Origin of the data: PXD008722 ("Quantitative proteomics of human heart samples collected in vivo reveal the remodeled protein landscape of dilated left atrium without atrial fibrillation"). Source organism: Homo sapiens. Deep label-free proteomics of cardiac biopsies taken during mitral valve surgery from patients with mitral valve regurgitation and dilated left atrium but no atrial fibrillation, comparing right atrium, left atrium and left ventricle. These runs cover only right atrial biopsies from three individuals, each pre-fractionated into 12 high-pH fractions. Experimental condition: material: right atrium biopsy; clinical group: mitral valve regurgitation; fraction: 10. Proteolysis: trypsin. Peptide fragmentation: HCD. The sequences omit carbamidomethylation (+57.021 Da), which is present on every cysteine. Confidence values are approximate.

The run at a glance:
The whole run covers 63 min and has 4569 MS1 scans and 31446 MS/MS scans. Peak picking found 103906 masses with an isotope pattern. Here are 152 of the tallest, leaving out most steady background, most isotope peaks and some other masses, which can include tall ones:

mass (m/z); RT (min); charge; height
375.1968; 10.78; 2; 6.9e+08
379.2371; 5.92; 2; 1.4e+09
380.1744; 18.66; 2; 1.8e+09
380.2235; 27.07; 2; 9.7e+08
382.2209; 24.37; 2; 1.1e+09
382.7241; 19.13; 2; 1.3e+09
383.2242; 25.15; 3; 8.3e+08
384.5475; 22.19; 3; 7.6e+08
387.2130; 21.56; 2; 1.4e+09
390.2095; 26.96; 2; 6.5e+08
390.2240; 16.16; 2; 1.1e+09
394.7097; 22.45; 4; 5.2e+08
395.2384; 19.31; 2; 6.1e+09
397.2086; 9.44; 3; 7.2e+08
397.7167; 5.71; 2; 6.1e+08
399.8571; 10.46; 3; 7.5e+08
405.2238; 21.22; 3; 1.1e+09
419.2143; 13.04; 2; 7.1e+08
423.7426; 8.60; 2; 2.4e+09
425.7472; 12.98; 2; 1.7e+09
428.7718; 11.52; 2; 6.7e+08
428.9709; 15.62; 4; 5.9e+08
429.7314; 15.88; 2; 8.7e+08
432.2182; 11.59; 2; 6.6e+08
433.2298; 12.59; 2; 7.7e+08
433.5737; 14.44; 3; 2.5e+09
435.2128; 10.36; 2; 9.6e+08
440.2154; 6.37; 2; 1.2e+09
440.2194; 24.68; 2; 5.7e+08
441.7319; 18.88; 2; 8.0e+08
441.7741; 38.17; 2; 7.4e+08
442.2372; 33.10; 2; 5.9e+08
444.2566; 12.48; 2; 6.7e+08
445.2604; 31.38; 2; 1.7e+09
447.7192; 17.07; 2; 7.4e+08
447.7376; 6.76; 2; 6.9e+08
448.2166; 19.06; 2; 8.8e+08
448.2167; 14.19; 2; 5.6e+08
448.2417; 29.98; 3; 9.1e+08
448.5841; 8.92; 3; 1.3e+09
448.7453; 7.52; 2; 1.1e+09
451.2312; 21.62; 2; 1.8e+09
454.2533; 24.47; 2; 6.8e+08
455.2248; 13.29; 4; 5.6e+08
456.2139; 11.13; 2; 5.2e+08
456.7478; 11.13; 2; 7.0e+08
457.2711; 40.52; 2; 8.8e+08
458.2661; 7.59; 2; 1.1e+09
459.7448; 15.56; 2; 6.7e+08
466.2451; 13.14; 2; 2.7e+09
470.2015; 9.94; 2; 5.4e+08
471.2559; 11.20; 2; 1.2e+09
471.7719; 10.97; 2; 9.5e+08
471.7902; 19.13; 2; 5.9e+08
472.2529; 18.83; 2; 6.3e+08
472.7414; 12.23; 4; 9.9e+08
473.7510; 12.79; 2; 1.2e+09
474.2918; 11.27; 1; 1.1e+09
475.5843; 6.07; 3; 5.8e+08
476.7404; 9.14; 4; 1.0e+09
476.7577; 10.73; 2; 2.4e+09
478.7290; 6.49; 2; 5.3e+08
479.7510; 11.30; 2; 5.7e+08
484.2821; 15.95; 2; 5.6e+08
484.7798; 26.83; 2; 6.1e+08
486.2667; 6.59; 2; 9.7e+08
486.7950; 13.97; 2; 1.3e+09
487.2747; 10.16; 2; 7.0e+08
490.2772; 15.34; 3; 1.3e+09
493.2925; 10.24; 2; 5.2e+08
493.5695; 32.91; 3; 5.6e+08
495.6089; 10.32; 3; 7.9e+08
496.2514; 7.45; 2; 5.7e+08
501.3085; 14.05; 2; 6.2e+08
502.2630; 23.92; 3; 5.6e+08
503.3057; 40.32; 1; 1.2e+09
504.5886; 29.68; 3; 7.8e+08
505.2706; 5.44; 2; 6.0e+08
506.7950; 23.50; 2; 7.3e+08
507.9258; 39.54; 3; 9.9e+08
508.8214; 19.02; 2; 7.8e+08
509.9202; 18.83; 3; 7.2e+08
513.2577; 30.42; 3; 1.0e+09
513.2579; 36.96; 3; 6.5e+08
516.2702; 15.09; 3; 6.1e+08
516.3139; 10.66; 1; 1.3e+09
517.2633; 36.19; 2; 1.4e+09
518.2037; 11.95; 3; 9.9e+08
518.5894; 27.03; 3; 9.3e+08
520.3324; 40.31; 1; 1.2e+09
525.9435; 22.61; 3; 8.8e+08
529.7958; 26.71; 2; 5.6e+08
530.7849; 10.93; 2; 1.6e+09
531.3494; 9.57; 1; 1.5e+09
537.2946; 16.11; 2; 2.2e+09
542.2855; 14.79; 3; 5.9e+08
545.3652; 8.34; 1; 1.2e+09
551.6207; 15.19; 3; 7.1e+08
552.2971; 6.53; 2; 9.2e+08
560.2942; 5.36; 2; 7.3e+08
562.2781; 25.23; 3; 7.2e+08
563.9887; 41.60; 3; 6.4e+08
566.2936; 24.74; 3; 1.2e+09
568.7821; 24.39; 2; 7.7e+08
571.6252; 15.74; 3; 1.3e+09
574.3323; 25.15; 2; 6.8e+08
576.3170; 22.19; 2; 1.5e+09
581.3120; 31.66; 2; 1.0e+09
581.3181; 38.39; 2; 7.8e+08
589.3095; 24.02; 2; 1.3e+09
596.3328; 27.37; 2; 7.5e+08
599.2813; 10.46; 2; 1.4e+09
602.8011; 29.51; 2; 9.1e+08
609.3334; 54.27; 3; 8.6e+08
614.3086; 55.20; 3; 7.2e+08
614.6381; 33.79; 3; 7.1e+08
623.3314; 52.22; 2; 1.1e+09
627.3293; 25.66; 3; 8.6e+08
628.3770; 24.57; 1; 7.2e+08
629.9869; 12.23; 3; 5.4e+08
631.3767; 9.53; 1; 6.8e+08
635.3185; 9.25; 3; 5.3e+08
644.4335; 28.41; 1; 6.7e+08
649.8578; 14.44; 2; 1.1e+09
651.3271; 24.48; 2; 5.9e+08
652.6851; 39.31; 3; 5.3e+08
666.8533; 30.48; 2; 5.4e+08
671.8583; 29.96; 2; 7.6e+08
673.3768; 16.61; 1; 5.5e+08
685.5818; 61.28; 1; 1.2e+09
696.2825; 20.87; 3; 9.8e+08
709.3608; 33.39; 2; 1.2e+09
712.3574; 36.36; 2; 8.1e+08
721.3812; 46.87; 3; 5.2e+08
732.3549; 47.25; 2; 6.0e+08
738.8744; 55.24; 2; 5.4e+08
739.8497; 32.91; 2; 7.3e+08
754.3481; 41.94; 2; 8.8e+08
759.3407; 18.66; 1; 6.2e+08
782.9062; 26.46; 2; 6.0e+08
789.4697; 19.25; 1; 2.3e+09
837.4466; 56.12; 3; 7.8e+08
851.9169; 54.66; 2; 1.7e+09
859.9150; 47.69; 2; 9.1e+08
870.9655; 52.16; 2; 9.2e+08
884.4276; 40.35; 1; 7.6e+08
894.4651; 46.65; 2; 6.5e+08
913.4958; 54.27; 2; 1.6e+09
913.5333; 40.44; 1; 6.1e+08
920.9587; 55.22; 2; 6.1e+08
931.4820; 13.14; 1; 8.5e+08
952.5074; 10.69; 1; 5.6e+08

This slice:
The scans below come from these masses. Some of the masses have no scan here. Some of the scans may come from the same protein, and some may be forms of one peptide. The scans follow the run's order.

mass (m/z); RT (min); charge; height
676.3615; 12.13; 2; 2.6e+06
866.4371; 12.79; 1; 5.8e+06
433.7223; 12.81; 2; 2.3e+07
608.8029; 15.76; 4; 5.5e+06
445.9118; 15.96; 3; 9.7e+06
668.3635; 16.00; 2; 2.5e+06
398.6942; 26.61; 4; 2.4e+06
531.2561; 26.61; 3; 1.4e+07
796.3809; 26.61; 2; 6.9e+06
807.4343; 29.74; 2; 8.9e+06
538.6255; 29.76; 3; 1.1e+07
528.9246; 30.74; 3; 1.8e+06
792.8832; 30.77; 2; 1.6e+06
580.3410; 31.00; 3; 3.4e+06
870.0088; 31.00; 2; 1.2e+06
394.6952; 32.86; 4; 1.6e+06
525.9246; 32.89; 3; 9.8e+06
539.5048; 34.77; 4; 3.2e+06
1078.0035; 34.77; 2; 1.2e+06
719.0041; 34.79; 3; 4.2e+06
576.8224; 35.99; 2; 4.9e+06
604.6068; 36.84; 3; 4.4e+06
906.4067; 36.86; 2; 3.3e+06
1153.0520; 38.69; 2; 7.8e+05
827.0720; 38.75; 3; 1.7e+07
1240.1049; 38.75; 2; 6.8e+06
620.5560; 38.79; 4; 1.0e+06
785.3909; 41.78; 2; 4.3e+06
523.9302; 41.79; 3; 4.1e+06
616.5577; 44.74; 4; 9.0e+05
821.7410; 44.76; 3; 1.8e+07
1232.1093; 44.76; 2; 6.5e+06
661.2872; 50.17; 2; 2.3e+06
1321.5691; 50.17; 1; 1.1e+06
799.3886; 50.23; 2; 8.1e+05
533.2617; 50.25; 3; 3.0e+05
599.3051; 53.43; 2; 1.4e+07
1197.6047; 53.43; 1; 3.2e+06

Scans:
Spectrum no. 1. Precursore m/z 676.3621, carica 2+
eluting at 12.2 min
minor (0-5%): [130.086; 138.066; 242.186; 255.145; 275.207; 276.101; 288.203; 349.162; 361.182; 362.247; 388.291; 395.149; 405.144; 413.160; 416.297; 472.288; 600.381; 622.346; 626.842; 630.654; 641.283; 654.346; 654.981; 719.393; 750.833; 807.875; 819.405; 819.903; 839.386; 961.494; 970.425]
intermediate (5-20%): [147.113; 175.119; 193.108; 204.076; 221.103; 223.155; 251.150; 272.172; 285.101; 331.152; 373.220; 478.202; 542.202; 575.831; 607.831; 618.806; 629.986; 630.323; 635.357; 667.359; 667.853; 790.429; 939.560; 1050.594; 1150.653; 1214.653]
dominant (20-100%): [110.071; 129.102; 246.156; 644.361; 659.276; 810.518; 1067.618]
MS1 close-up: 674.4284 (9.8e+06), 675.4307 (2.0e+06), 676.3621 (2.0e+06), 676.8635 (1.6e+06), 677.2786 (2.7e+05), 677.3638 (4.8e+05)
Ion assignments: {"imm. H": 110.071, "y1": 175.119, "b2-CH4SO": 221.103, "y2-NH3": 255.145, "y2": 272.172, "b2": 285.101, "b3-CH4SO": 349.162, "y3": 373.220, "b3-H2O": 395.149, "M(+15.99)QE internal": 405.144, "b3": 413.160, "y4": 472.288, "b4-CH4SO": 478.202, "b4": 542.202, "y10-CH4SO²⁺": 575.831, "y5": 600.381, "y10²⁺": 607.831, "parent-CH4SO²⁺": 644.361, "parent-H2O²⁺": 667.359, "parent-NH3²⁺": 667.853, "y7": 810.518, "y8": 939.560, "b8-H2O": 961.494, "y9-NH3": 1050.594, "y9": 1067.618, "y10-CH4SO": 1150.653, "y10": 1214.653}
Sequence: HM(+15.99)QEPLKVTPR [0.99]
Protein: Microtubule-associated protein 1A (MAP1A, P78559)

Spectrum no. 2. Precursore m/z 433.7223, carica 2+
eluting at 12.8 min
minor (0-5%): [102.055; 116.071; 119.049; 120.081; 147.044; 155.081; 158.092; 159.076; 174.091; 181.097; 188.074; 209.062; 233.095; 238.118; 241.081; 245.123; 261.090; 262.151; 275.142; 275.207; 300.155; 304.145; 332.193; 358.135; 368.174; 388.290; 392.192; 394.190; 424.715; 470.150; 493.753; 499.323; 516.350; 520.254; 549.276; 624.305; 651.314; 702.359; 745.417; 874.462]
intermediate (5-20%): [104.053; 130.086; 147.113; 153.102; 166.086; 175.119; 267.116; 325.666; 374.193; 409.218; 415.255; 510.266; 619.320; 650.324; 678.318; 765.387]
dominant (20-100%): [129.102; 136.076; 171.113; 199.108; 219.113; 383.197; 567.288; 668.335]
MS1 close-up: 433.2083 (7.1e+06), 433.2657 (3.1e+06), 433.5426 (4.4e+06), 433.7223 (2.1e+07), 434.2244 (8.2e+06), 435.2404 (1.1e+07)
Ion assignments: {"imm. F": 120.081, "y1-NH3": 158.092, "TG internal": 159.076, "a2": 171.113, "y1": 175.119, "b2-H2O": 181.097, "b2": 199.108, "y2-NH3": 245.123, "y2": 262.151, "y5-H2O²⁺": 275.142, "b3": 300.155, "y6-H2O²⁺": 325.666, "y7-H2O²⁺": 374.193, "y7²⁺": 383.197, "y3-NH3": 392.192, "y3": 409.218, "parent-H2O²⁺": 424.715, "y4": 510.266, "y5-H2O": 549.276, "y5": 567.288, "y6-H2O": 650.324, "y6-NH3": 651.314, "y6": 668.335, "y7": 765.387}
Sequence: TPTGTFSR [0.99]
Protein: Leiomodin-2 (LMOD2, Q6P5Q4)

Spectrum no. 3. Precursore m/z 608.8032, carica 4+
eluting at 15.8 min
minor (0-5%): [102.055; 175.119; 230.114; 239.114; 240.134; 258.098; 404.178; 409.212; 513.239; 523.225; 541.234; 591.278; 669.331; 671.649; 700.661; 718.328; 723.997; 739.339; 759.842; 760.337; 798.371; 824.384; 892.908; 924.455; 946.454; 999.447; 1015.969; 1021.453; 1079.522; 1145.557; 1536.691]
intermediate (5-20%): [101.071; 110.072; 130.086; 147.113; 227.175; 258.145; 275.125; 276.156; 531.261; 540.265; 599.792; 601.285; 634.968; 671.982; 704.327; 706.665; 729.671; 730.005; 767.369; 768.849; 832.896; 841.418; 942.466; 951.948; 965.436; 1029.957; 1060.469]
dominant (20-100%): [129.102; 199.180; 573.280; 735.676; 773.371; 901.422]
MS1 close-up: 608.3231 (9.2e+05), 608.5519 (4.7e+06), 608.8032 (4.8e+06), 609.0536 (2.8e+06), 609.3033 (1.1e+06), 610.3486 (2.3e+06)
Ion assignments: {"imm. Q": 101.071, "imm. E": 102.055, "imm. H": 110.072, "y1-H2O": 129.102, "y1-NH3": 130.086, "y1": 147.113, "a2": 199.180, "b2": 227.175, "QT internal": 230.114, "TH internal": 239.114, "y2-H2O": 258.145, "y2": 276.156, "SSQT internal": 404.178, "y6²⁺": 409.212, "y9²⁺": 573.280, "y14³⁺": 601.285, "y15³⁺": 634.968, "y11²⁺": 704.327, "y17³⁺": 706.665, "y18³⁺": 735.676, "y12-H2O²⁺": 759.842, "y12-NH3²⁺": 760.337, "y12²⁺": 768.849, "y19³⁺": 773.371, "y13-NH3²⁺": 824.384, "y13²⁺": 832.896, "y14-NH3²⁺": 892.908, "y14²⁺": 901.422, "y7": 946.454, "y15²⁺": 951.948, "y16²⁺": 1015.969, "y9": 1145.557, "y12": 1536.691}
Sequence: LLSSQTHKEFDAQEREQQEK via the M+1 peak [0.99]
Protein: Isoform 6 of Titin (TTN, Q8WZ42-6)

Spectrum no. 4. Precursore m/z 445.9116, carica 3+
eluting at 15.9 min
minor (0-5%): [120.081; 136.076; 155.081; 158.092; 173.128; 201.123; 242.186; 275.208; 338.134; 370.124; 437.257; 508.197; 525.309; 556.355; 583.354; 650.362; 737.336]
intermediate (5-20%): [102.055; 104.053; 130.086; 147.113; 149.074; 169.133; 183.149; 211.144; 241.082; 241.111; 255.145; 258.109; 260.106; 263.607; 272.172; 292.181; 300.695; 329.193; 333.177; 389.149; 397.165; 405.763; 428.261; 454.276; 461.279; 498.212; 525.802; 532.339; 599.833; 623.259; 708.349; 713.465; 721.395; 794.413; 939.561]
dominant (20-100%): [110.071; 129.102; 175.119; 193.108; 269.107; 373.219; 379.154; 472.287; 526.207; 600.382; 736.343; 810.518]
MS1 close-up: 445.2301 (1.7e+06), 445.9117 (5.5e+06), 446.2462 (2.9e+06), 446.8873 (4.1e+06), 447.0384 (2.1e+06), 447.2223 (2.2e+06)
Against scan 1, this peptide measures about 16.00 Da lighter. Recurring here: scan 1's y1, y2, y3, y4, y5, y7 and y8. Shifted by that mass, divided by the ion's charge: scan 1's b2 to 269.107, b3 to 397.165, b4 to 526.207, y10²⁺ to 599.833.
Ion assignments: {"imm. E": 102.055, "imm. M": 104.053, "imm. H": 110.071, "y1-NH3": 158.092, "VT-CO internal": 173.128, "y1": 175.119, "PL-CO internal": 183.149, "VT internal": 201.123, "PL internal": 211.144, "a2": 241.111, "LK internal": 242.186, "y2-NH3": 255.145, "QE internal": 258.109, "MQ internal": 260.106, "b4²⁺": 263.607, "b2": 269.107, "y2": 272.172, "y5-NH3²⁺": 292.181, "y5²⁺": 300.695, "y3": 373.219, "b3-H2O": 379.154, "MQE internal": 389.149, "b3": 397.165, "y7²⁺": 405.763, "y4-H2O": 454.276, "y8-H2O²⁺": 461.279, "y4": 472.287, "a4": 498.212, "b4-H2O": 508.197, "y9-H2O²⁺": 525.309, "y9-NH3²⁺": 525.802, "b4": 526.207, "y5-NH3": 583.354, "y10²⁺": 599.833, "y5": 600.382, "b5": 623.259, "a6": 708.349, "y6": 713.465, "b6": 736.343, "y7": 810.518, "y8": 939.561}
Sequence: HMQEPLKVTPR [0.99]
Protein: Microtubule-associated protein 1A (MAP1A, P78559)

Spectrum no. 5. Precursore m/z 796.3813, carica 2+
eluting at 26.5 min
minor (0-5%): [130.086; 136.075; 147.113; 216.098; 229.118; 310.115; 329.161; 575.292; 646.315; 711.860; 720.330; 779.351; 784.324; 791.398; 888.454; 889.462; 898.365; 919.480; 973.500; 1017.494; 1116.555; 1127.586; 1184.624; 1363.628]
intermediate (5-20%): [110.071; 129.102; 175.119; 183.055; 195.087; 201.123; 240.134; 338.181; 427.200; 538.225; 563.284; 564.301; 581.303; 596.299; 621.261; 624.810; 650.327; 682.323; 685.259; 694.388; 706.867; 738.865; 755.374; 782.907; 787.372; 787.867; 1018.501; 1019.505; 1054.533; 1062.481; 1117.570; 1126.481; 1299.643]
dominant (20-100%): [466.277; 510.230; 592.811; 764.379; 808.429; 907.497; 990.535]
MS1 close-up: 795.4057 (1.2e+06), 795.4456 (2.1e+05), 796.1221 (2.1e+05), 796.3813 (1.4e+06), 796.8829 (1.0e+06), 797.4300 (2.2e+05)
Ion assignments: {"imm. H": 110.071, "imm. Y": 136.075, "y1": 175.119, "GH internal": 195.087, "a2": 201.123, "b2": 229.118, "DGH internal": 310.115, "y2": 338.181, "y3": 466.277, "a5": 510.230, "b5": 538.225, "y9-CH4SO²⁺": 564.301, "y4": 581.303, "y10-CH4SO²⁺": 592.811, "y9²⁺": 596.299, "b6-CH4SO": 621.261, "y10²⁺": 624.810, "y11-CH4SO²⁺": 650.327, "y11²⁺": 682.323, "b6": 685.259, "y5": 694.388, "y12-CH4SO²⁺": 706.867, "b7-CH4SO": 720.330, "y12²⁺": 738.865, "parent-CH4SO²⁺": 764.379, "b7": 784.324, "parent-H2O²⁺": 787.372, "parent-NH3²⁺": 787.867, "y6-NH3": 791.398, "y6": 808.429, "b8": 898.365, "y7": 907.497, "y8-CH4SO": 990.535, "y8": 1054.533, "b10-CH4SO": 1062.481, "b10": 1126.481, "y9-CH4SO": 1127.586, "y11-CH4SO": 1299.643, "y11": 1363.628}
Sequence: DIDGHM(+15.99)VNLDKYR [0.99]
Protein: Phospholipid hydroperoxide glutathione peroxidase GPX4 (GPX4, P36969)

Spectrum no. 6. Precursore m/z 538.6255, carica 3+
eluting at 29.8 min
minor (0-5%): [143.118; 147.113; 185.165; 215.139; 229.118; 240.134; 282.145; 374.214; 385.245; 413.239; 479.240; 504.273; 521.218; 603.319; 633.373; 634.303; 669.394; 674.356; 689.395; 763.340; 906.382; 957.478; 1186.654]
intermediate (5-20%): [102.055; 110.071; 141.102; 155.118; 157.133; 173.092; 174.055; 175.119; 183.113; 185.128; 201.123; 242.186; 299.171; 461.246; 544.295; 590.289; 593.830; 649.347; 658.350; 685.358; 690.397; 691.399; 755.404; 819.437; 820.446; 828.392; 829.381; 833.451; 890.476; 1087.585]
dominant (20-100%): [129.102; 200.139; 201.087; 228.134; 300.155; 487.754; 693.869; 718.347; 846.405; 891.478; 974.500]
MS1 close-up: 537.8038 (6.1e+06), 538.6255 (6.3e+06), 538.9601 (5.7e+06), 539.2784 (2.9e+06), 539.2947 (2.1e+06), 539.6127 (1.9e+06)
Ion assignments: {"imm. E": 102.055, "IA-CO internal": 157.133, "AE-CO internal": 173.092, "y1": 175.119, "IA internal": 185.128, "a2": 200.139, "AE internal": 201.087, "EV-CO internal": 201.123, "b2": 228.134, "EV internal": 229.118, "IK internal": 242.186, "b3-NH3": 282.145, "b3": 299.171, "AEV internal": 300.155, "y3": 374.214, "IAEV internal": 413.239, "y4": 461.246, "y8-NH3²⁺": 479.240, "y8²⁺": 487.754, "y9²⁺": 544.295, "y5": 590.289, "y10²⁺": 593.830, "y11-H2O²⁺": 649.347, "y11²⁺": 658.350, "y12-NH3²⁺": 685.358, "y12²⁺": 693.869, "y6": 718.347, "y7-H2O": 828.392, "y7-NH3": 829.381, "y7": 846.405, "y8-NH3": 957.478, "y8": 974.500, "y9": 1087.585, "y10": 1186.654}
Sequence: NIAEVIKQQESAQR [0.99]
Protein: Leiomodin-2 (LMOD2, Q6P5Q4)

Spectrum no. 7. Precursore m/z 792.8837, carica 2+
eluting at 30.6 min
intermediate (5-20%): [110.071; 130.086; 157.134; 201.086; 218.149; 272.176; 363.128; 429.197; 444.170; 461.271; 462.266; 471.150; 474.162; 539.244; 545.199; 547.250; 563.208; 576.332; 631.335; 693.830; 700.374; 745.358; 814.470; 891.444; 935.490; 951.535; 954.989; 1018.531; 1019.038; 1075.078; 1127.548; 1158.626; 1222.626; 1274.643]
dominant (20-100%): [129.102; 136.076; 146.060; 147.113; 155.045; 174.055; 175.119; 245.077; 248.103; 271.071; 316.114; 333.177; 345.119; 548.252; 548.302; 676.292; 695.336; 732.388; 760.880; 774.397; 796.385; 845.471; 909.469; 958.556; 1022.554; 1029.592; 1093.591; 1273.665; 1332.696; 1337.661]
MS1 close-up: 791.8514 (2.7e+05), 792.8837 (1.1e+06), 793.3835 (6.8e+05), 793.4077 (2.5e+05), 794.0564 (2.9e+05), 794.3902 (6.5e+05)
Ion assignments: {"y1-H2O": 129.102, "y1-NH3": 130.086, "y1": 147.113, "EA internal": 201.086, "DE internal": 245.077, "b2": 248.103, "DEA internal": 316.114, "y3": 333.177, "b3-H2O": 345.119, "b3": 363.128, "DEAL internal": 429.197, "y4": 461.271, "b4-H2O": 474.162, "b5-H2O": 545.199, "y5": 548.302, "b5": 563.208, "y6-CH4SO": 631.335, "b6": 676.292, "y6": 695.336, "y7-CH4SO": 732.388, "parent-CH4SO²⁺": 760.880, "y7": 796.385, "y8-CH4SO": 845.471, "y8": 909.469, "y9-CH4SO": 958.556, "y9": 1022.554, "y10-CH4SO": 1029.592, "y10": 1093.591, "y11-CH4SO": 1158.626, "y11": 1222.626, "y12-CH4SO": 1273.665, "y12": 1337.661}
Sequence: GW(+3.99)DEALLTM(+15.99)SKGEK [0.90]
Protein: Peptidyl-prolyl cis-trans isomerase FKBP3 (FKBP3, Q00688)

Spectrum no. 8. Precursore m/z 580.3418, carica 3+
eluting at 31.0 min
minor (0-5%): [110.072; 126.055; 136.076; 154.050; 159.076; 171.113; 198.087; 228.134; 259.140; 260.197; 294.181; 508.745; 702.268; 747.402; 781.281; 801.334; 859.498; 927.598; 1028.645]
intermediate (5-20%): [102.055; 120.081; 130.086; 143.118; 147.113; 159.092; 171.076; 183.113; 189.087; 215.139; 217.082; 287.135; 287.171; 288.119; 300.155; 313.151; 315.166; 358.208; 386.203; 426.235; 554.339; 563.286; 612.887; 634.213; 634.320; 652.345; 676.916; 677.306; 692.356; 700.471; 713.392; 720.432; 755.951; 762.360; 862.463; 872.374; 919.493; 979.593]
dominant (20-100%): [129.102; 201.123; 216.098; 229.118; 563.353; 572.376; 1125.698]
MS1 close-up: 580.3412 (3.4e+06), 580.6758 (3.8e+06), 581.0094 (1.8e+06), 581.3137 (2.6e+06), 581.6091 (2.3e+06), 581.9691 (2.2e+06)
Ion assignments: {"y1-H2O": 129.102, "y1-NH3": 130.086, "AV-CO internal": 143.118, "y1": 147.113, "AS internal": 159.076, "AV internal": 171.113, "TN-H2O internal": 198.087, "a2": 201.123, "TN internal": 216.098, "NL internal": 228.134, "b2": 229.118, "y2": 260.197, "ASGA internal": 287.135, "b3": 300.155, "PTN internal": 313.151, "SGAV internal": 315.166, "PTNL internal": 426.235, "y10²⁺": 563.353, "y5": 572.376, "y11²⁺": 612.887, "y13²⁺": 676.916, "y6": 700.471, "y14²⁺": 720.432, "y15²⁺": 755.951, "y8": 927.598, "y9": 1028.645, "y10": 1125.698}
Sequence: DLASGAVPTNLKPSKIK [0.99]
Protein: Microtubule-associated protein 1A (MAP1A, P78559)
Probably mixed in: EITALAPSTMK, 2+, precursor 581.31. Ions: y5 563.286, y6 634.320, y7 747.402, y9 919.493

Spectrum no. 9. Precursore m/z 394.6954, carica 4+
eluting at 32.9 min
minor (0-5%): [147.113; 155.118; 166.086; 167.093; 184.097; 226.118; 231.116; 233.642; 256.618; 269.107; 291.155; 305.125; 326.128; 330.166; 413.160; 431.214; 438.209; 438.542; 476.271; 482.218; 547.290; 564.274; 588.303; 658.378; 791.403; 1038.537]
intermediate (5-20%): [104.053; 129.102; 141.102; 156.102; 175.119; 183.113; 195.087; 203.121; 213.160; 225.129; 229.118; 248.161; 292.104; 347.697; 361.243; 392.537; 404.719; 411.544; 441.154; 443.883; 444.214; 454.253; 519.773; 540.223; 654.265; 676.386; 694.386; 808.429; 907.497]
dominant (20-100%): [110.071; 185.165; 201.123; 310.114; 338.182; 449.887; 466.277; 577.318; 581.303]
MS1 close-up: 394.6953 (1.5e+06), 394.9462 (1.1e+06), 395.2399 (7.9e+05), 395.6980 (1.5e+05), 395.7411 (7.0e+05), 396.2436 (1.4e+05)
Against scan 5, the neutral mass is about 16.00 Da lighter. The peaks in common include that scan's b2, y1, y2, y3, y4, y5, y6 and y7. Shifted by that mass, divided by the ion's charge: scan 5's y8 to 1038.537, y9²⁺ to 588.303.
Ion assignments: {"imm. M": 104.053, "imm. H": 110.071, "GH-CO internal": 167.093, "y1": 175.119, "GH internal": 195.087, "a2": 201.123, "MV-CO internal": 203.121, "y3-NH3²⁺": 225.129, "b2": 229.118, "MV internal": 231.116, "y3²⁺": 233.642, "HM internal": 269.107, "y4²⁺": 291.155, "DGH internal": 310.114, "b6-H2O²⁺": 326.128, "y2": 338.182, "y5²⁺": 347.697, "y9³⁺": 392.537, "y6²⁺": 404.719, "y10³⁺": 411.544, "DGHM internal": 441.154, "y11³⁺": 449.887, "y7²⁺": 454.253, "y3": 466.277, "HMVN internal": 482.218, "y8²⁺": 519.773, "y4-NH3": 564.274, "y4": 581.303, "y9²⁺": 588.303, "y5": 694.386, "y6-NH3": 791.403, "y6": 808.429, "y7": 907.497, "y8": 1038.537}
Sequence: DIDGHMVNLDKYR [0.99]
Protein: Phospholipid hydroperoxide glutathione peroxidase GPX4 (GPX4, P36969)

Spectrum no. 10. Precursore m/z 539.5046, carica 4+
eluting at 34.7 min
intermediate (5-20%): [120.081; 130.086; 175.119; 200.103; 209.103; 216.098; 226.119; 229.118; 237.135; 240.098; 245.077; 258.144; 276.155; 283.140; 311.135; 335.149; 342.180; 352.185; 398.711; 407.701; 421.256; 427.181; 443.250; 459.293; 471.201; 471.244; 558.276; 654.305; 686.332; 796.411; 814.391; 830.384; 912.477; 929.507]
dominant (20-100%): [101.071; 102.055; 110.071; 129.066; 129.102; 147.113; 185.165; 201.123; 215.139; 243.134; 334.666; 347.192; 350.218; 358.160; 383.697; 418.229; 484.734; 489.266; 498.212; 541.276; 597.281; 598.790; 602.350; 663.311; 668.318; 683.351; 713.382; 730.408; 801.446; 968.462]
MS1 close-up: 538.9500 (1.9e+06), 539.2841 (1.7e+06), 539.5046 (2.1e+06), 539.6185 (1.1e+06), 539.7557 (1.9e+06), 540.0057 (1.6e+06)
Ion assignments: {"imm. E": 102.055, "imm. H": 110.071, "imm. F": 120.081, "y1": 175.119, "a2": 185.165, "DL-CO internal": 201.123, "HA internal": 209.103, "DL internal": 229.118, "VH internal": 237.135, "ED internal": 245.077, "y5²⁺": 334.666, "y2": 335.149, "b6²⁺": 342.180, "b3": 350.218, "y6²⁺": 398.711, "b4": 421.256, "HAFD internal": 471.201, "y8²⁺": 484.734, "y3": 498.212, "y9²⁺": 541.276, "y4": 597.281, "y10²⁺": 598.790, "y11-H2O²⁺": 654.305, "y11²⁺": 663.311, "y5": 668.318, "b6": 683.351, "y6": 796.411, "b7": 830.384, "y8": 968.462}
Sequence: IVHAFDM(+15.99)EDLGDKAVYCR [0.99]
Protein: CDGSH iron-sulfur domain-containing protein 1 (CISD1, Q9NZ45)
Probably mixed in: IEDLSQQAQLAAAEK, 3+, precursor 538.95. Ions: y1 147.113, b2 243.134, y2 276.155, y3 347.192, b3 358.160, y4 418.229, b4 471.244, y5 489.266, b5 558.276, y6 602.350, b6 686.332, y7 730.408, y8 801.446, b7 814.391, y9 929.507

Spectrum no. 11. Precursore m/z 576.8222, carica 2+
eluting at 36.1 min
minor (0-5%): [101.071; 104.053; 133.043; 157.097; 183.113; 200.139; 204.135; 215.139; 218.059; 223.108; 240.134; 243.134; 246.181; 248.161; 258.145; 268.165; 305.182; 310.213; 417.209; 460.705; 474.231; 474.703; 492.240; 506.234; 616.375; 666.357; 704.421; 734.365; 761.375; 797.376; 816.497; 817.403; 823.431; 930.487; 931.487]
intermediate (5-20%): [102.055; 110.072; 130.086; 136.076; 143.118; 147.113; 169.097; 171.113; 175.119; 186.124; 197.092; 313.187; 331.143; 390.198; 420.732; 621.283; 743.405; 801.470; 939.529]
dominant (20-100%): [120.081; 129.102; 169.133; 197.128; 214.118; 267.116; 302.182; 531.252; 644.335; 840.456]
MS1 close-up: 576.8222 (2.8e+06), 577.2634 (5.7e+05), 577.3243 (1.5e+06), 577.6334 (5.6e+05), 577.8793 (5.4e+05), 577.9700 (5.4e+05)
Ion assignments: {"imm. E": 102.055, "y1": 175.119, "b3": 313.187, "b8-NH3²⁺": 417.209, "y7²⁺": 420.732, "y6": 743.405, "y7-NH3": 823.431, "y7": 840.456}
Sequence: KSPPEPVDKR [0.70]
Protein: Trinucleotide repeat-containing gene 18 protein (TNRC18, O15417), if the peptide is right

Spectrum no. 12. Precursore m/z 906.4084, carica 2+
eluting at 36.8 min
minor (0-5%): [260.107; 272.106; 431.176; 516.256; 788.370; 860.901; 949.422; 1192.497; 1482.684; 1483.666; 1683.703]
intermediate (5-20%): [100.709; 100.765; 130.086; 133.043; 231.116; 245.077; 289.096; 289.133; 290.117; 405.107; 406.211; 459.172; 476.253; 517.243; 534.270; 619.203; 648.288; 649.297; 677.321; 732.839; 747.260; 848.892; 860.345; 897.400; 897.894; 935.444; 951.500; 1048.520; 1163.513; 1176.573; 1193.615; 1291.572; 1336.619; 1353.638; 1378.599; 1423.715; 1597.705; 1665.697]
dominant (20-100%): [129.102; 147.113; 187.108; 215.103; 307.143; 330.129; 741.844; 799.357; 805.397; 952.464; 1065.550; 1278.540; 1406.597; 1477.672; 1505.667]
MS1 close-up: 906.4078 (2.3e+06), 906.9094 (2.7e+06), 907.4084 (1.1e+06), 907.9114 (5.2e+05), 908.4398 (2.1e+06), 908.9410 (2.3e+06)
Ion assignments: {"y1-H2O": 129.102, "y1-NH3": 130.086, "imm. C(cam)": 133.043, "y1": 147.113, "a2": 187.108, "b2": 215.103, "DE internal": 245.077, "VC internal": 260.107, "CQ internal": 289.096, "y2-H2O": 289.133, "y2-NH3": 290.117, "y2": 307.143, "b3": 330.129, "DEC internal": 405.107, "y3": 406.211, "a4": 431.176, "b4": 459.172, "y4-H2O": 516.256, "y4-NH3": 517.243, "y4": 534.270, "b5": 619.203, "y5": 649.297, "y10²⁺": 677.321, "y11-H2O²⁺": 732.839, "y11²⁺": 741.844, "b6": 747.260, "y6-NH3": 788.370, "y12²⁺": 799.357, "y6": 805.397, "y13²⁺": 848.892, "b7": 860.345, "parent-H2O²⁺": 897.400, "parent-NH3²⁺": 897.894, "y7-NH3": 935.444, "y7": 952.464, "y8-NH3": 1048.520, "y8": 1065.550, "b9": 1163.513, "y9-NH3": 1176.573, "y9": 1193.615, "b10": 1278.540, "y10-NH3": 1336.619, "y10": 1353.638, "a11": 1378.599, "b11": 1406.597, "a12": 1477.672, "y11": 1482.684, "b12": 1505.667, "y12": 1597.705, "b13": 1665.697}
Sequence: DVDECQLFRDQVCK [0.99]
Protein: Latent-transforming growth factor beta-binding protein 4 (LTBP4, Q8N2S1)

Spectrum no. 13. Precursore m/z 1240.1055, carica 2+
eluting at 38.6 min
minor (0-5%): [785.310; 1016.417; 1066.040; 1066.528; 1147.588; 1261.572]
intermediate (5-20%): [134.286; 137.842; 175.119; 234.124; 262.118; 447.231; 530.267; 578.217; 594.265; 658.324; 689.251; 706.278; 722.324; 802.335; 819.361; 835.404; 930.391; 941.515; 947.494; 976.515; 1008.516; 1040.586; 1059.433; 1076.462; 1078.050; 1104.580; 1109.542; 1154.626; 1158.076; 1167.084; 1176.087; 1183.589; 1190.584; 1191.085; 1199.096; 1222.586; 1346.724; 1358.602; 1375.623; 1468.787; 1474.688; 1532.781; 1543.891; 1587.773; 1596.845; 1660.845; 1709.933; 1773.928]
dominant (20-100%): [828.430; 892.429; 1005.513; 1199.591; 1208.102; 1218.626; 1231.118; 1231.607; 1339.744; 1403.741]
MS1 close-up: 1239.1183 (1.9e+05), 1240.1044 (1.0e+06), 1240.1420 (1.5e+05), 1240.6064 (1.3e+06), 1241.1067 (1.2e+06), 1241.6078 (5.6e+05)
Ion assignments: {"y1": 175.119, "a2": 234.124, "b2": 262.118, "y4": 447.231, "y5-CH4SO": 530.267, "b5": 578.217, "y5": 594.265, "y6-CH4SO": 658.324, "b6-NH3": 689.251, "b6": 706.278, "y6": 722.324, "b7-NH3": 802.335, "b7": 819.361, "y8-CH4SO": 828.430, "y7": 835.404, "y8": 892.429, "b8-NH3": 930.391, "y9-CH4SO": 941.515, "y18-CH4SO²⁺": 976.515, "y9": 1005.513, "y18²⁺": 1008.516, "y10-CH4SO": 1040.586, "b9-NH3": 1059.433, "b9": 1076.462, "y10": 1104.580, "y20²⁺": 1109.542, "y11-CH4SO": 1154.626, "parent-CH4SO²⁺": 1208.102, "y11": 1218.626, "b11": 1261.572, "y13-CH4SO": 1339.744, "y12": 1346.724, "b12-NH3": 1358.602, "b12": 1375.623, "y13": 1403.741, "y14-CH4SO": 1468.787, "b13": 1474.688, "y14": 1532.781, "b14": 1587.773, "y15-CH4SO": 1596.845, "y15": 1660.845, "y16-CH4SO": 1709.933, "y16": 1773.928}
Sequence: NFSDNQLQEGKNVIGLQM(+15.99)GTNR [0.99]
Protein: Transgelin-2 (TAGLN2, P37802)

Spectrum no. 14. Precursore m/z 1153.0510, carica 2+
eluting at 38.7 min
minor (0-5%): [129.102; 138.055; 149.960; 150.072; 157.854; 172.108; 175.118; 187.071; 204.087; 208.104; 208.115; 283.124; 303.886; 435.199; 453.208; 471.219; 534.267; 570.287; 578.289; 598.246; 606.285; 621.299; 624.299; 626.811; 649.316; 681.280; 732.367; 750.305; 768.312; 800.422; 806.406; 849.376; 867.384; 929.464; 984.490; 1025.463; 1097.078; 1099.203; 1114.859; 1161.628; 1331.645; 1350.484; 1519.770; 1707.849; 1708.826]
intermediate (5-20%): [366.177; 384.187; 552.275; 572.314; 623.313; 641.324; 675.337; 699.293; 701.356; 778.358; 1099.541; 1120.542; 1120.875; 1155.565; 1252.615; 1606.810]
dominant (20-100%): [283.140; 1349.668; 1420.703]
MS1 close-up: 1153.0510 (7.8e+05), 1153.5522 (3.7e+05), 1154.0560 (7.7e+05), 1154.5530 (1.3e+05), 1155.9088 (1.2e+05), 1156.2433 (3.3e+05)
Ion assignments: {"y1": 175.118, "b2": 187.071, "PGQ internal": 283.140, "PGQT internal": 384.187, "PGQTS internal": 471.219, "PGQTSV internal": 570.287, "y6": 572.314, "y11²⁺": 578.289, "b6": 598.246, "y12²⁺": 626.811, "PPPEEV internal": 649.316, "y13²⁺": 675.337, "b7-H2O": 681.280, "b7": 699.293, "y7": 701.356, "b8-H2O": 768.312, "y8": 800.422, "b9-H2O": 867.384, "y9": 929.464, "y11": 1155.565, "y12": 1252.615, "y13-H2O": 1331.645, "y13": 1349.668, "y14": 1420.703, "y15": 1519.770, "y16": 1606.810, "y17": 1707.849}
Sequence: (+42.01)-SGEPGQTSVAPPPEEVEPGSGVR [0.99]
Protein: Migration and invasion enhancer 1 (MIEN1, Q9BRT3)

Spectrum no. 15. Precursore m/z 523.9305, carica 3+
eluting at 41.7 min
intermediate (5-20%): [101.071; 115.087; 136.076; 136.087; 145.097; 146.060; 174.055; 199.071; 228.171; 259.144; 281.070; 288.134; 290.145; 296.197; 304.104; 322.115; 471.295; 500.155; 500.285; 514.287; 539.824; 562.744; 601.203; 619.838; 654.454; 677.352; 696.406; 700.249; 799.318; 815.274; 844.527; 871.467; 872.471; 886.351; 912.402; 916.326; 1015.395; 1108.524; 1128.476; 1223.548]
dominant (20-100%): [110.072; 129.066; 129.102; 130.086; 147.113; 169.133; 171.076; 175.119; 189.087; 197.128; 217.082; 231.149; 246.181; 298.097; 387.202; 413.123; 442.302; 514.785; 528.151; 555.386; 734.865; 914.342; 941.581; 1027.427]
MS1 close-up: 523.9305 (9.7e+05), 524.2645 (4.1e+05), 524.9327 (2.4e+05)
Ion assignments: {"imm. H": 110.072, "y1-H2O": 129.102, "y1-NH3": 130.086, "y1": 147.113, "PV-CO internal": 169.133, "a2": 189.087, "PV internal": 197.128, "b2-H2O": 199.071, "b2": 217.082, "y2-H2O": 228.171, "y2": 246.181, "PW(+3.99) internal": 288.134, "PVV internal": 296.197, "CH internal": 298.097, "PW(+3.99)V internal": 387.202, "DCH internal": 413.123, "y4": 442.302, "y8²⁺": 471.295, "PW(+3.99)VL internal": 500.285, "DDCH internal": 528.151, "y9²⁺": 539.824, "y5": 555.386, "y10²⁺": 619.838, "y6": 654.454, "y11²⁺": 677.352, "PW(+3.99)VLPV internal": 696.406, "y12²⁺": 734.865, "y7": 844.527, "b7": 916.326, "y8": 941.581, "b8": 1015.395, "b9": 1128.476}
Sequence: TDDCHPW(+3.99)VLPVVK [0.90]
Protein: Aspartate aminotransferase, cytoplasmic (GOT1, P17174)

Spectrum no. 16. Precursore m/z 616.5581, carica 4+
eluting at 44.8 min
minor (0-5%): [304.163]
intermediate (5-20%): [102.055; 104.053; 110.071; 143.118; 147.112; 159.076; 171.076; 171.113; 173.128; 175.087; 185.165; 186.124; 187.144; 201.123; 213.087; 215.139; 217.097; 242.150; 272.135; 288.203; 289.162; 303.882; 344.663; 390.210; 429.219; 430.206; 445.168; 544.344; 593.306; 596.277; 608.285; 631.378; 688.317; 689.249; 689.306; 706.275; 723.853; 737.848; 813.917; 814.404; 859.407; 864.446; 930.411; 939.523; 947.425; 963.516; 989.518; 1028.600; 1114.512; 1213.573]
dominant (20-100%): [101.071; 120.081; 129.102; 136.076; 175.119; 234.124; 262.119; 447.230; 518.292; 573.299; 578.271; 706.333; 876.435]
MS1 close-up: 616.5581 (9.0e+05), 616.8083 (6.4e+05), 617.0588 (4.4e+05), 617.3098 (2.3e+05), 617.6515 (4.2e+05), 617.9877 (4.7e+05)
Against scan 13, the neutral mass is about 15.99 Da lighter. Shared peaks include scan 13's b2, b6, y1 and y4. Moved by the same mass: scan 13's y5 to 578.271, y6 to 706.333, y8 to 876.435, y9 to 989.518.
Ion assignments: {"imm. Q": 101.071, "imm. E": 102.055, "imm. M": 104.053, "imm. F": 120.081, "IG-CO internal": 143.118, "GT internal": 159.076, "IG internal": 171.113, "y1": 175.119, "GK internal": 186.124, "a2": 234.124, "QL internal": 242.150, "b2": 262.119, "y2-NH3": 272.135, "y2": 289.162, "y6-H2O²⁺": 344.663, "y3": 390.210, "y4-H2O": 429.219, "y4-NH3": 430.206, "SDNQ internal": 445.168, "y4": 447.230, "y5": 578.271, "y11-NH3²⁺": 593.306, "b12²⁺": 688.317, "b6-NH3": 689.249, "y6-NH3": 689.306, "b6": 706.275, "y6": 706.333, "b13²⁺": 737.848, "y15-H2O²⁺": 813.917, "y8-NH3": 859.407, "y8": 876.435, "b8": 947.425, "y9": 989.518}
Sequence: NFSDNQLQEGKNVIGLQMGTNR [0.99]
Protein: Transgelin-2 (TAGLN2, P37802)

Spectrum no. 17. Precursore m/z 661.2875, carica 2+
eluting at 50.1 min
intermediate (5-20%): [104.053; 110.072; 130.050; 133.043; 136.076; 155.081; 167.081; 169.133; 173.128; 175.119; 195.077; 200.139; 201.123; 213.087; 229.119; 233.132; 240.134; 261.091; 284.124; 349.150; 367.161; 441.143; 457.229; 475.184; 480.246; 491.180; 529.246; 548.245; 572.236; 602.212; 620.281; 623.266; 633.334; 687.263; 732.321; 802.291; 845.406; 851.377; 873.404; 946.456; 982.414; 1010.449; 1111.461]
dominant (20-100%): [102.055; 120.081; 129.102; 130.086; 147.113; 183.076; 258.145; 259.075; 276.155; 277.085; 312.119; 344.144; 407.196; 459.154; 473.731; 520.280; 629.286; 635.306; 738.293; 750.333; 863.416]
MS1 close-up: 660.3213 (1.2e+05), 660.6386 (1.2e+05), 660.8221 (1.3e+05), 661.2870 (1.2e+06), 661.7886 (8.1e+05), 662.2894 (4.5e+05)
Ion assignments: {"imm. E": 102.055, "imm. M": 104.053, "y1-H2O": 129.102, "y1-NH3": 130.086, "y1": 147.113, "a2": 155.081, "b2": 183.076, "LD-CO internal": 201.123, "LD internal": 229.119, "y2-H2O": 258.145, "EM(+15.99)-H2O internal": 259.075, "ME internal": 261.091, "y2": 276.155, "EM(+15.99) internal": 277.085, "a3": 284.124, "b3": 312.119, "LDD internal": 344.144, "y6-NH3²⁺": 367.161, "y3": 407.196, "b4-H2O": 441.143, "LDDL internal": 457.229, "b4": 459.154, "DDLM internal": 475.184, "M(+15.99)LDD internal": 491.180, "y4": 520.280, "b5": 572.236, "b6-CH4SO": 623.266, "parent-CH4SO²⁺": 629.286, "y5": 635.306, "b6": 687.263, "y6-H2O": 732.321, "b7-CH4SO": 738.293, "y6": 750.333, "b7": 802.291, "y7-H2O": 845.406, "b8-CH4SO": 851.377, "y7": 863.416, "y8-CH4SO": 946.456, "b9-CH4SO": 982.414, "y8": 1010.449, "b10-CH4SO": 1111.461}
Sequence: (-17.03)-QAEM(+15.99)LDDLMEK [0.99]
Protein: Adenylate kinase 2, mitochondrial (AK2, P54819)

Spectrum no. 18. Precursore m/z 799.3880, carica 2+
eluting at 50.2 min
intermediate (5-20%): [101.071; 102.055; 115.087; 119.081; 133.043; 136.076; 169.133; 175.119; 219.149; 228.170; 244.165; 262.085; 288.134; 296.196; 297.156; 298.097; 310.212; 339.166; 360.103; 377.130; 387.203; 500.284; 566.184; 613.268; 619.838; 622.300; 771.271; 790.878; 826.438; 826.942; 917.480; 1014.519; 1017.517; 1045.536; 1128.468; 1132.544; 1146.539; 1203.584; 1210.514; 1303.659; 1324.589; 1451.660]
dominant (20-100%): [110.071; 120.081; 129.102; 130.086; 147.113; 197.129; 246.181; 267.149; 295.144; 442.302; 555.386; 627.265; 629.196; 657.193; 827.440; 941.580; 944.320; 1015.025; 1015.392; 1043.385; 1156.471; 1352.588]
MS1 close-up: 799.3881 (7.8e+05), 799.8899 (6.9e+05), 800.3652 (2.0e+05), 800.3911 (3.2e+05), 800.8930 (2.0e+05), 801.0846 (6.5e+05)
Relative to scan 15, this peptide measures about 27.99 Da heavier. Shared peaks include that scan's y1, y2, y4 and y5. Shifted by that mass: scan 15's b7 to 944.320, b8 to 1043.385, b9 to 1156.471.
Ion assignments: {"imm. H": 110.071, "y1-H2O": 129.102, "y1-NH3": 130.086, "imm. C(cam)": 133.043, "y1": 147.113, "PV-CO internal": 169.133, "PV internal": 197.129, "y2-H2O": 228.170, "y2": 246.181, "PVV internal": 296.196, "CH internal": 298.097, "VLP internal": 310.212, "y4": 442.302, "y5": 555.386, "b10²⁺": 627.265, "b5": 629.196, "parent-NH3²⁺": 790.878, "b7": 944.320, "a8": 1015.392, "b8": 1043.385, "b9": 1156.471, "a11": 1324.589, "b11": 1352.588, "b12": 1451.660}
Sequence: TDDCHPW(+31.99)VLPVVK [0.85]
Protein: Aspartate aminotransferase, cytoplasmic (GOT1, P17174)

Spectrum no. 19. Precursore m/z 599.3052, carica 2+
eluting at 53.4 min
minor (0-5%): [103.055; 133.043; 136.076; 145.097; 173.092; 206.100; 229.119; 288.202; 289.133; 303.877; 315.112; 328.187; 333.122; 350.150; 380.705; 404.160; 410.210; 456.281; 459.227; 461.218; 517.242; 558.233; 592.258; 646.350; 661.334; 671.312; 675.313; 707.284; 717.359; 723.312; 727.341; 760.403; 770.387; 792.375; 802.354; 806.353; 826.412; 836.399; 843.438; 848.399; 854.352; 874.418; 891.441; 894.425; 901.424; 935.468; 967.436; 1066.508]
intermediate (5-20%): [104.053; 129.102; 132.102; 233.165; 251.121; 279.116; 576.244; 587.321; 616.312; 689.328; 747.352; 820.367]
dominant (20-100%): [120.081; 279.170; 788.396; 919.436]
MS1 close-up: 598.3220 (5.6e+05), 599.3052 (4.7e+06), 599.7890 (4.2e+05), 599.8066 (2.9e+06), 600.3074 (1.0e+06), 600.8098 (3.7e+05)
Ion assignments: {"imm. M": 104.053, "imm. F": 120.081, "y1": 132.102, "imm. C(cam)": 133.043, "a2": 145.097, "b2": 173.092, "DL internal": 229.119, "MF-CO internal": 251.121, "MF internal": 279.116, "y2": 279.170, "CK internal": 289.133, "b3-H2O": 315.112, "DLV internal": 328.187, "b3": 333.122, "CKD internal": 404.160, "y3": 410.210, "KDLV internal": 456.281, "DLVM internal": 459.227, "b4": 461.218, "CKDL internal": 517.242, "b5-H2O": 558.233, "b5": 576.244, "a6": 661.334, "b6-H2O": 671.312, "b6": 689.328, "a7": 760.403, "b7-H2O": 770.387, "b7": 788.396, "a8": 891.441, "b8-H2O": 901.424, "b8": 919.436, "b9": 1066.508}
Sequence: ATCKDLVMFI [0.99]
Protein: Adenylate kinase 2, mitochondrial (AK2, P54819)

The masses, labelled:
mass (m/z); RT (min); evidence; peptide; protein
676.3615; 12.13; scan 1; HM(+15.99)QEPLKVTPR; MAP1A
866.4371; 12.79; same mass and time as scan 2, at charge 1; TPTGTFSR; LMOD2
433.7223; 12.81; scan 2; TPTGTFSR; LMOD2
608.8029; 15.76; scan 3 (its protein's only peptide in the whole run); LLSSQTHKEFDAQEREQQEK via the M+1 peak; TTN (rests on one peptide)
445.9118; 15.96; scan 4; HMQEPLKVTPR; MAP1A
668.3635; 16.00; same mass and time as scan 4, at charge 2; HMQEPLKVTPR; MAP1A
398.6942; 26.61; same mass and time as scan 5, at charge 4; DIDGHM(+15.99)VNLDKYR; GPX4
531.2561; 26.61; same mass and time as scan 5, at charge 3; DIDGHM(+15.99)VNLDKYR; GPX4
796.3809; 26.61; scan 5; DIDGHM(+15.99)VNLDKYR; GPX4
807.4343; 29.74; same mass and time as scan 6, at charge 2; NIAEVIKQQESAQR; LMOD2
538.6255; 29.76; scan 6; NIAEVIKQQESAQR; LMOD2
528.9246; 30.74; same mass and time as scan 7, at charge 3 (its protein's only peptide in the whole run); GW(+3.99)DEALLTM(+15.99)SKGEK; FKBP3 (rests on one peptide)
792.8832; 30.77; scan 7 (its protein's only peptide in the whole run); GW(+3.99)DEALLTM(+15.99)SKGEK; FKBP3 (rests on one peptide)
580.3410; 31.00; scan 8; DLASGAVPTNLKPSKIK; MAP1A
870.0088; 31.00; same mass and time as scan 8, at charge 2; DLASGAVPTNLKPSKIK; MAP1A
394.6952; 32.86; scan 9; DIDGHMVNLDKYR; GPX4
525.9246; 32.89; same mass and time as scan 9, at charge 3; DIDGHMVNLDKYR; GPX4
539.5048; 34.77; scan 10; IVHAFDM(+15.99)EDLGDKAVYCR; CISD1
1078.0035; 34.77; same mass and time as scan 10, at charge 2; IVHAFDM(+15.99)EDLGDKAVYCR; CISD1
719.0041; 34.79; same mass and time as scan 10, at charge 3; IVHAFDM(+15.99)EDLGDKAVYCR; CISD1
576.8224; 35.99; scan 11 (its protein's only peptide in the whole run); KSPPEPVDKR (uncertain); TNRC18, if the peptide is right (rests on one peptide)
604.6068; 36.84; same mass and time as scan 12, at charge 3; DVDECQLFRDQVCK; LTBP4
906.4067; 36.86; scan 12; DVDECQLFRDQVCK; LTBP4
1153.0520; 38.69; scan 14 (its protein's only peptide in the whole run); (+42.01)-SGEPGQTSVAPPPEEVEPGSGVR; MIEN1 (rests on one peptide)
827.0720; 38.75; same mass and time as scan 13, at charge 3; NFSDNQLQEGKNVIGLQM(+15.99)GTNR; TAGLN2
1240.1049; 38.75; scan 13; NFSDNQLQEGKNVIGLQM(+15.99)GTNR; TAGLN2
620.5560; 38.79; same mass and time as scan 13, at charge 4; NFSDNQLQEGKNVIGLQM(+15.99)GTNR; TAGLN2
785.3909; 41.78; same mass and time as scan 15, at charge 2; TDDCHPW(+3.99)VLPVVK; GOT1
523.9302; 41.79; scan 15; TDDCHPW(+3.99)VLPVVK; GOT1
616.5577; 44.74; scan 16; NFSDNQLQEGKNVIGLQMGTNR; TAGLN2
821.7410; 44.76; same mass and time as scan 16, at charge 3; NFSDNQLQEGKNVIGLQMGTNR; TAGLN2
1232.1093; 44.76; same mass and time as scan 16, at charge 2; NFSDNQLQEGKNVIGLQMGTNR; TAGLN2
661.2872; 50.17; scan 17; (-17.03)-QAEM(+15.99)LDDLMEK; AK2
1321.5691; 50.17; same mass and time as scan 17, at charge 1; (-17.03)-QAEM(+15.99)LDDLMEK; AK2
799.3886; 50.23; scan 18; TDDCHPW(+31.99)VLPVVK; GOT1
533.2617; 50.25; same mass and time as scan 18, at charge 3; TDDCHPW(+31.99)VLPVVK; GOT1
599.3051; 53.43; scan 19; ATCKDLVMFI; AK2
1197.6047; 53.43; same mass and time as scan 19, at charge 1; ATCKDLVMFI; AK2

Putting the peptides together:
- Scans 1, 4 and 8: 2 peptides of Microtubule-associated protein 1A (MAP1A, P78559). These scans cover residues 298-314 and 684-694 of its 2803 residues.
- Scans 2 and 6: 2 peptides of Leiomodin-2 (LMOD2, Q6P5Q4). These scans cover residues 59-66 and 458-471 of its 547 residues.
- Scans 17 and 19: 2 peptides of Adenylate kinase 2, mitochondrial (AK2, P54819). These scans cover residues 107-117 and 230-239 of its 239 residues.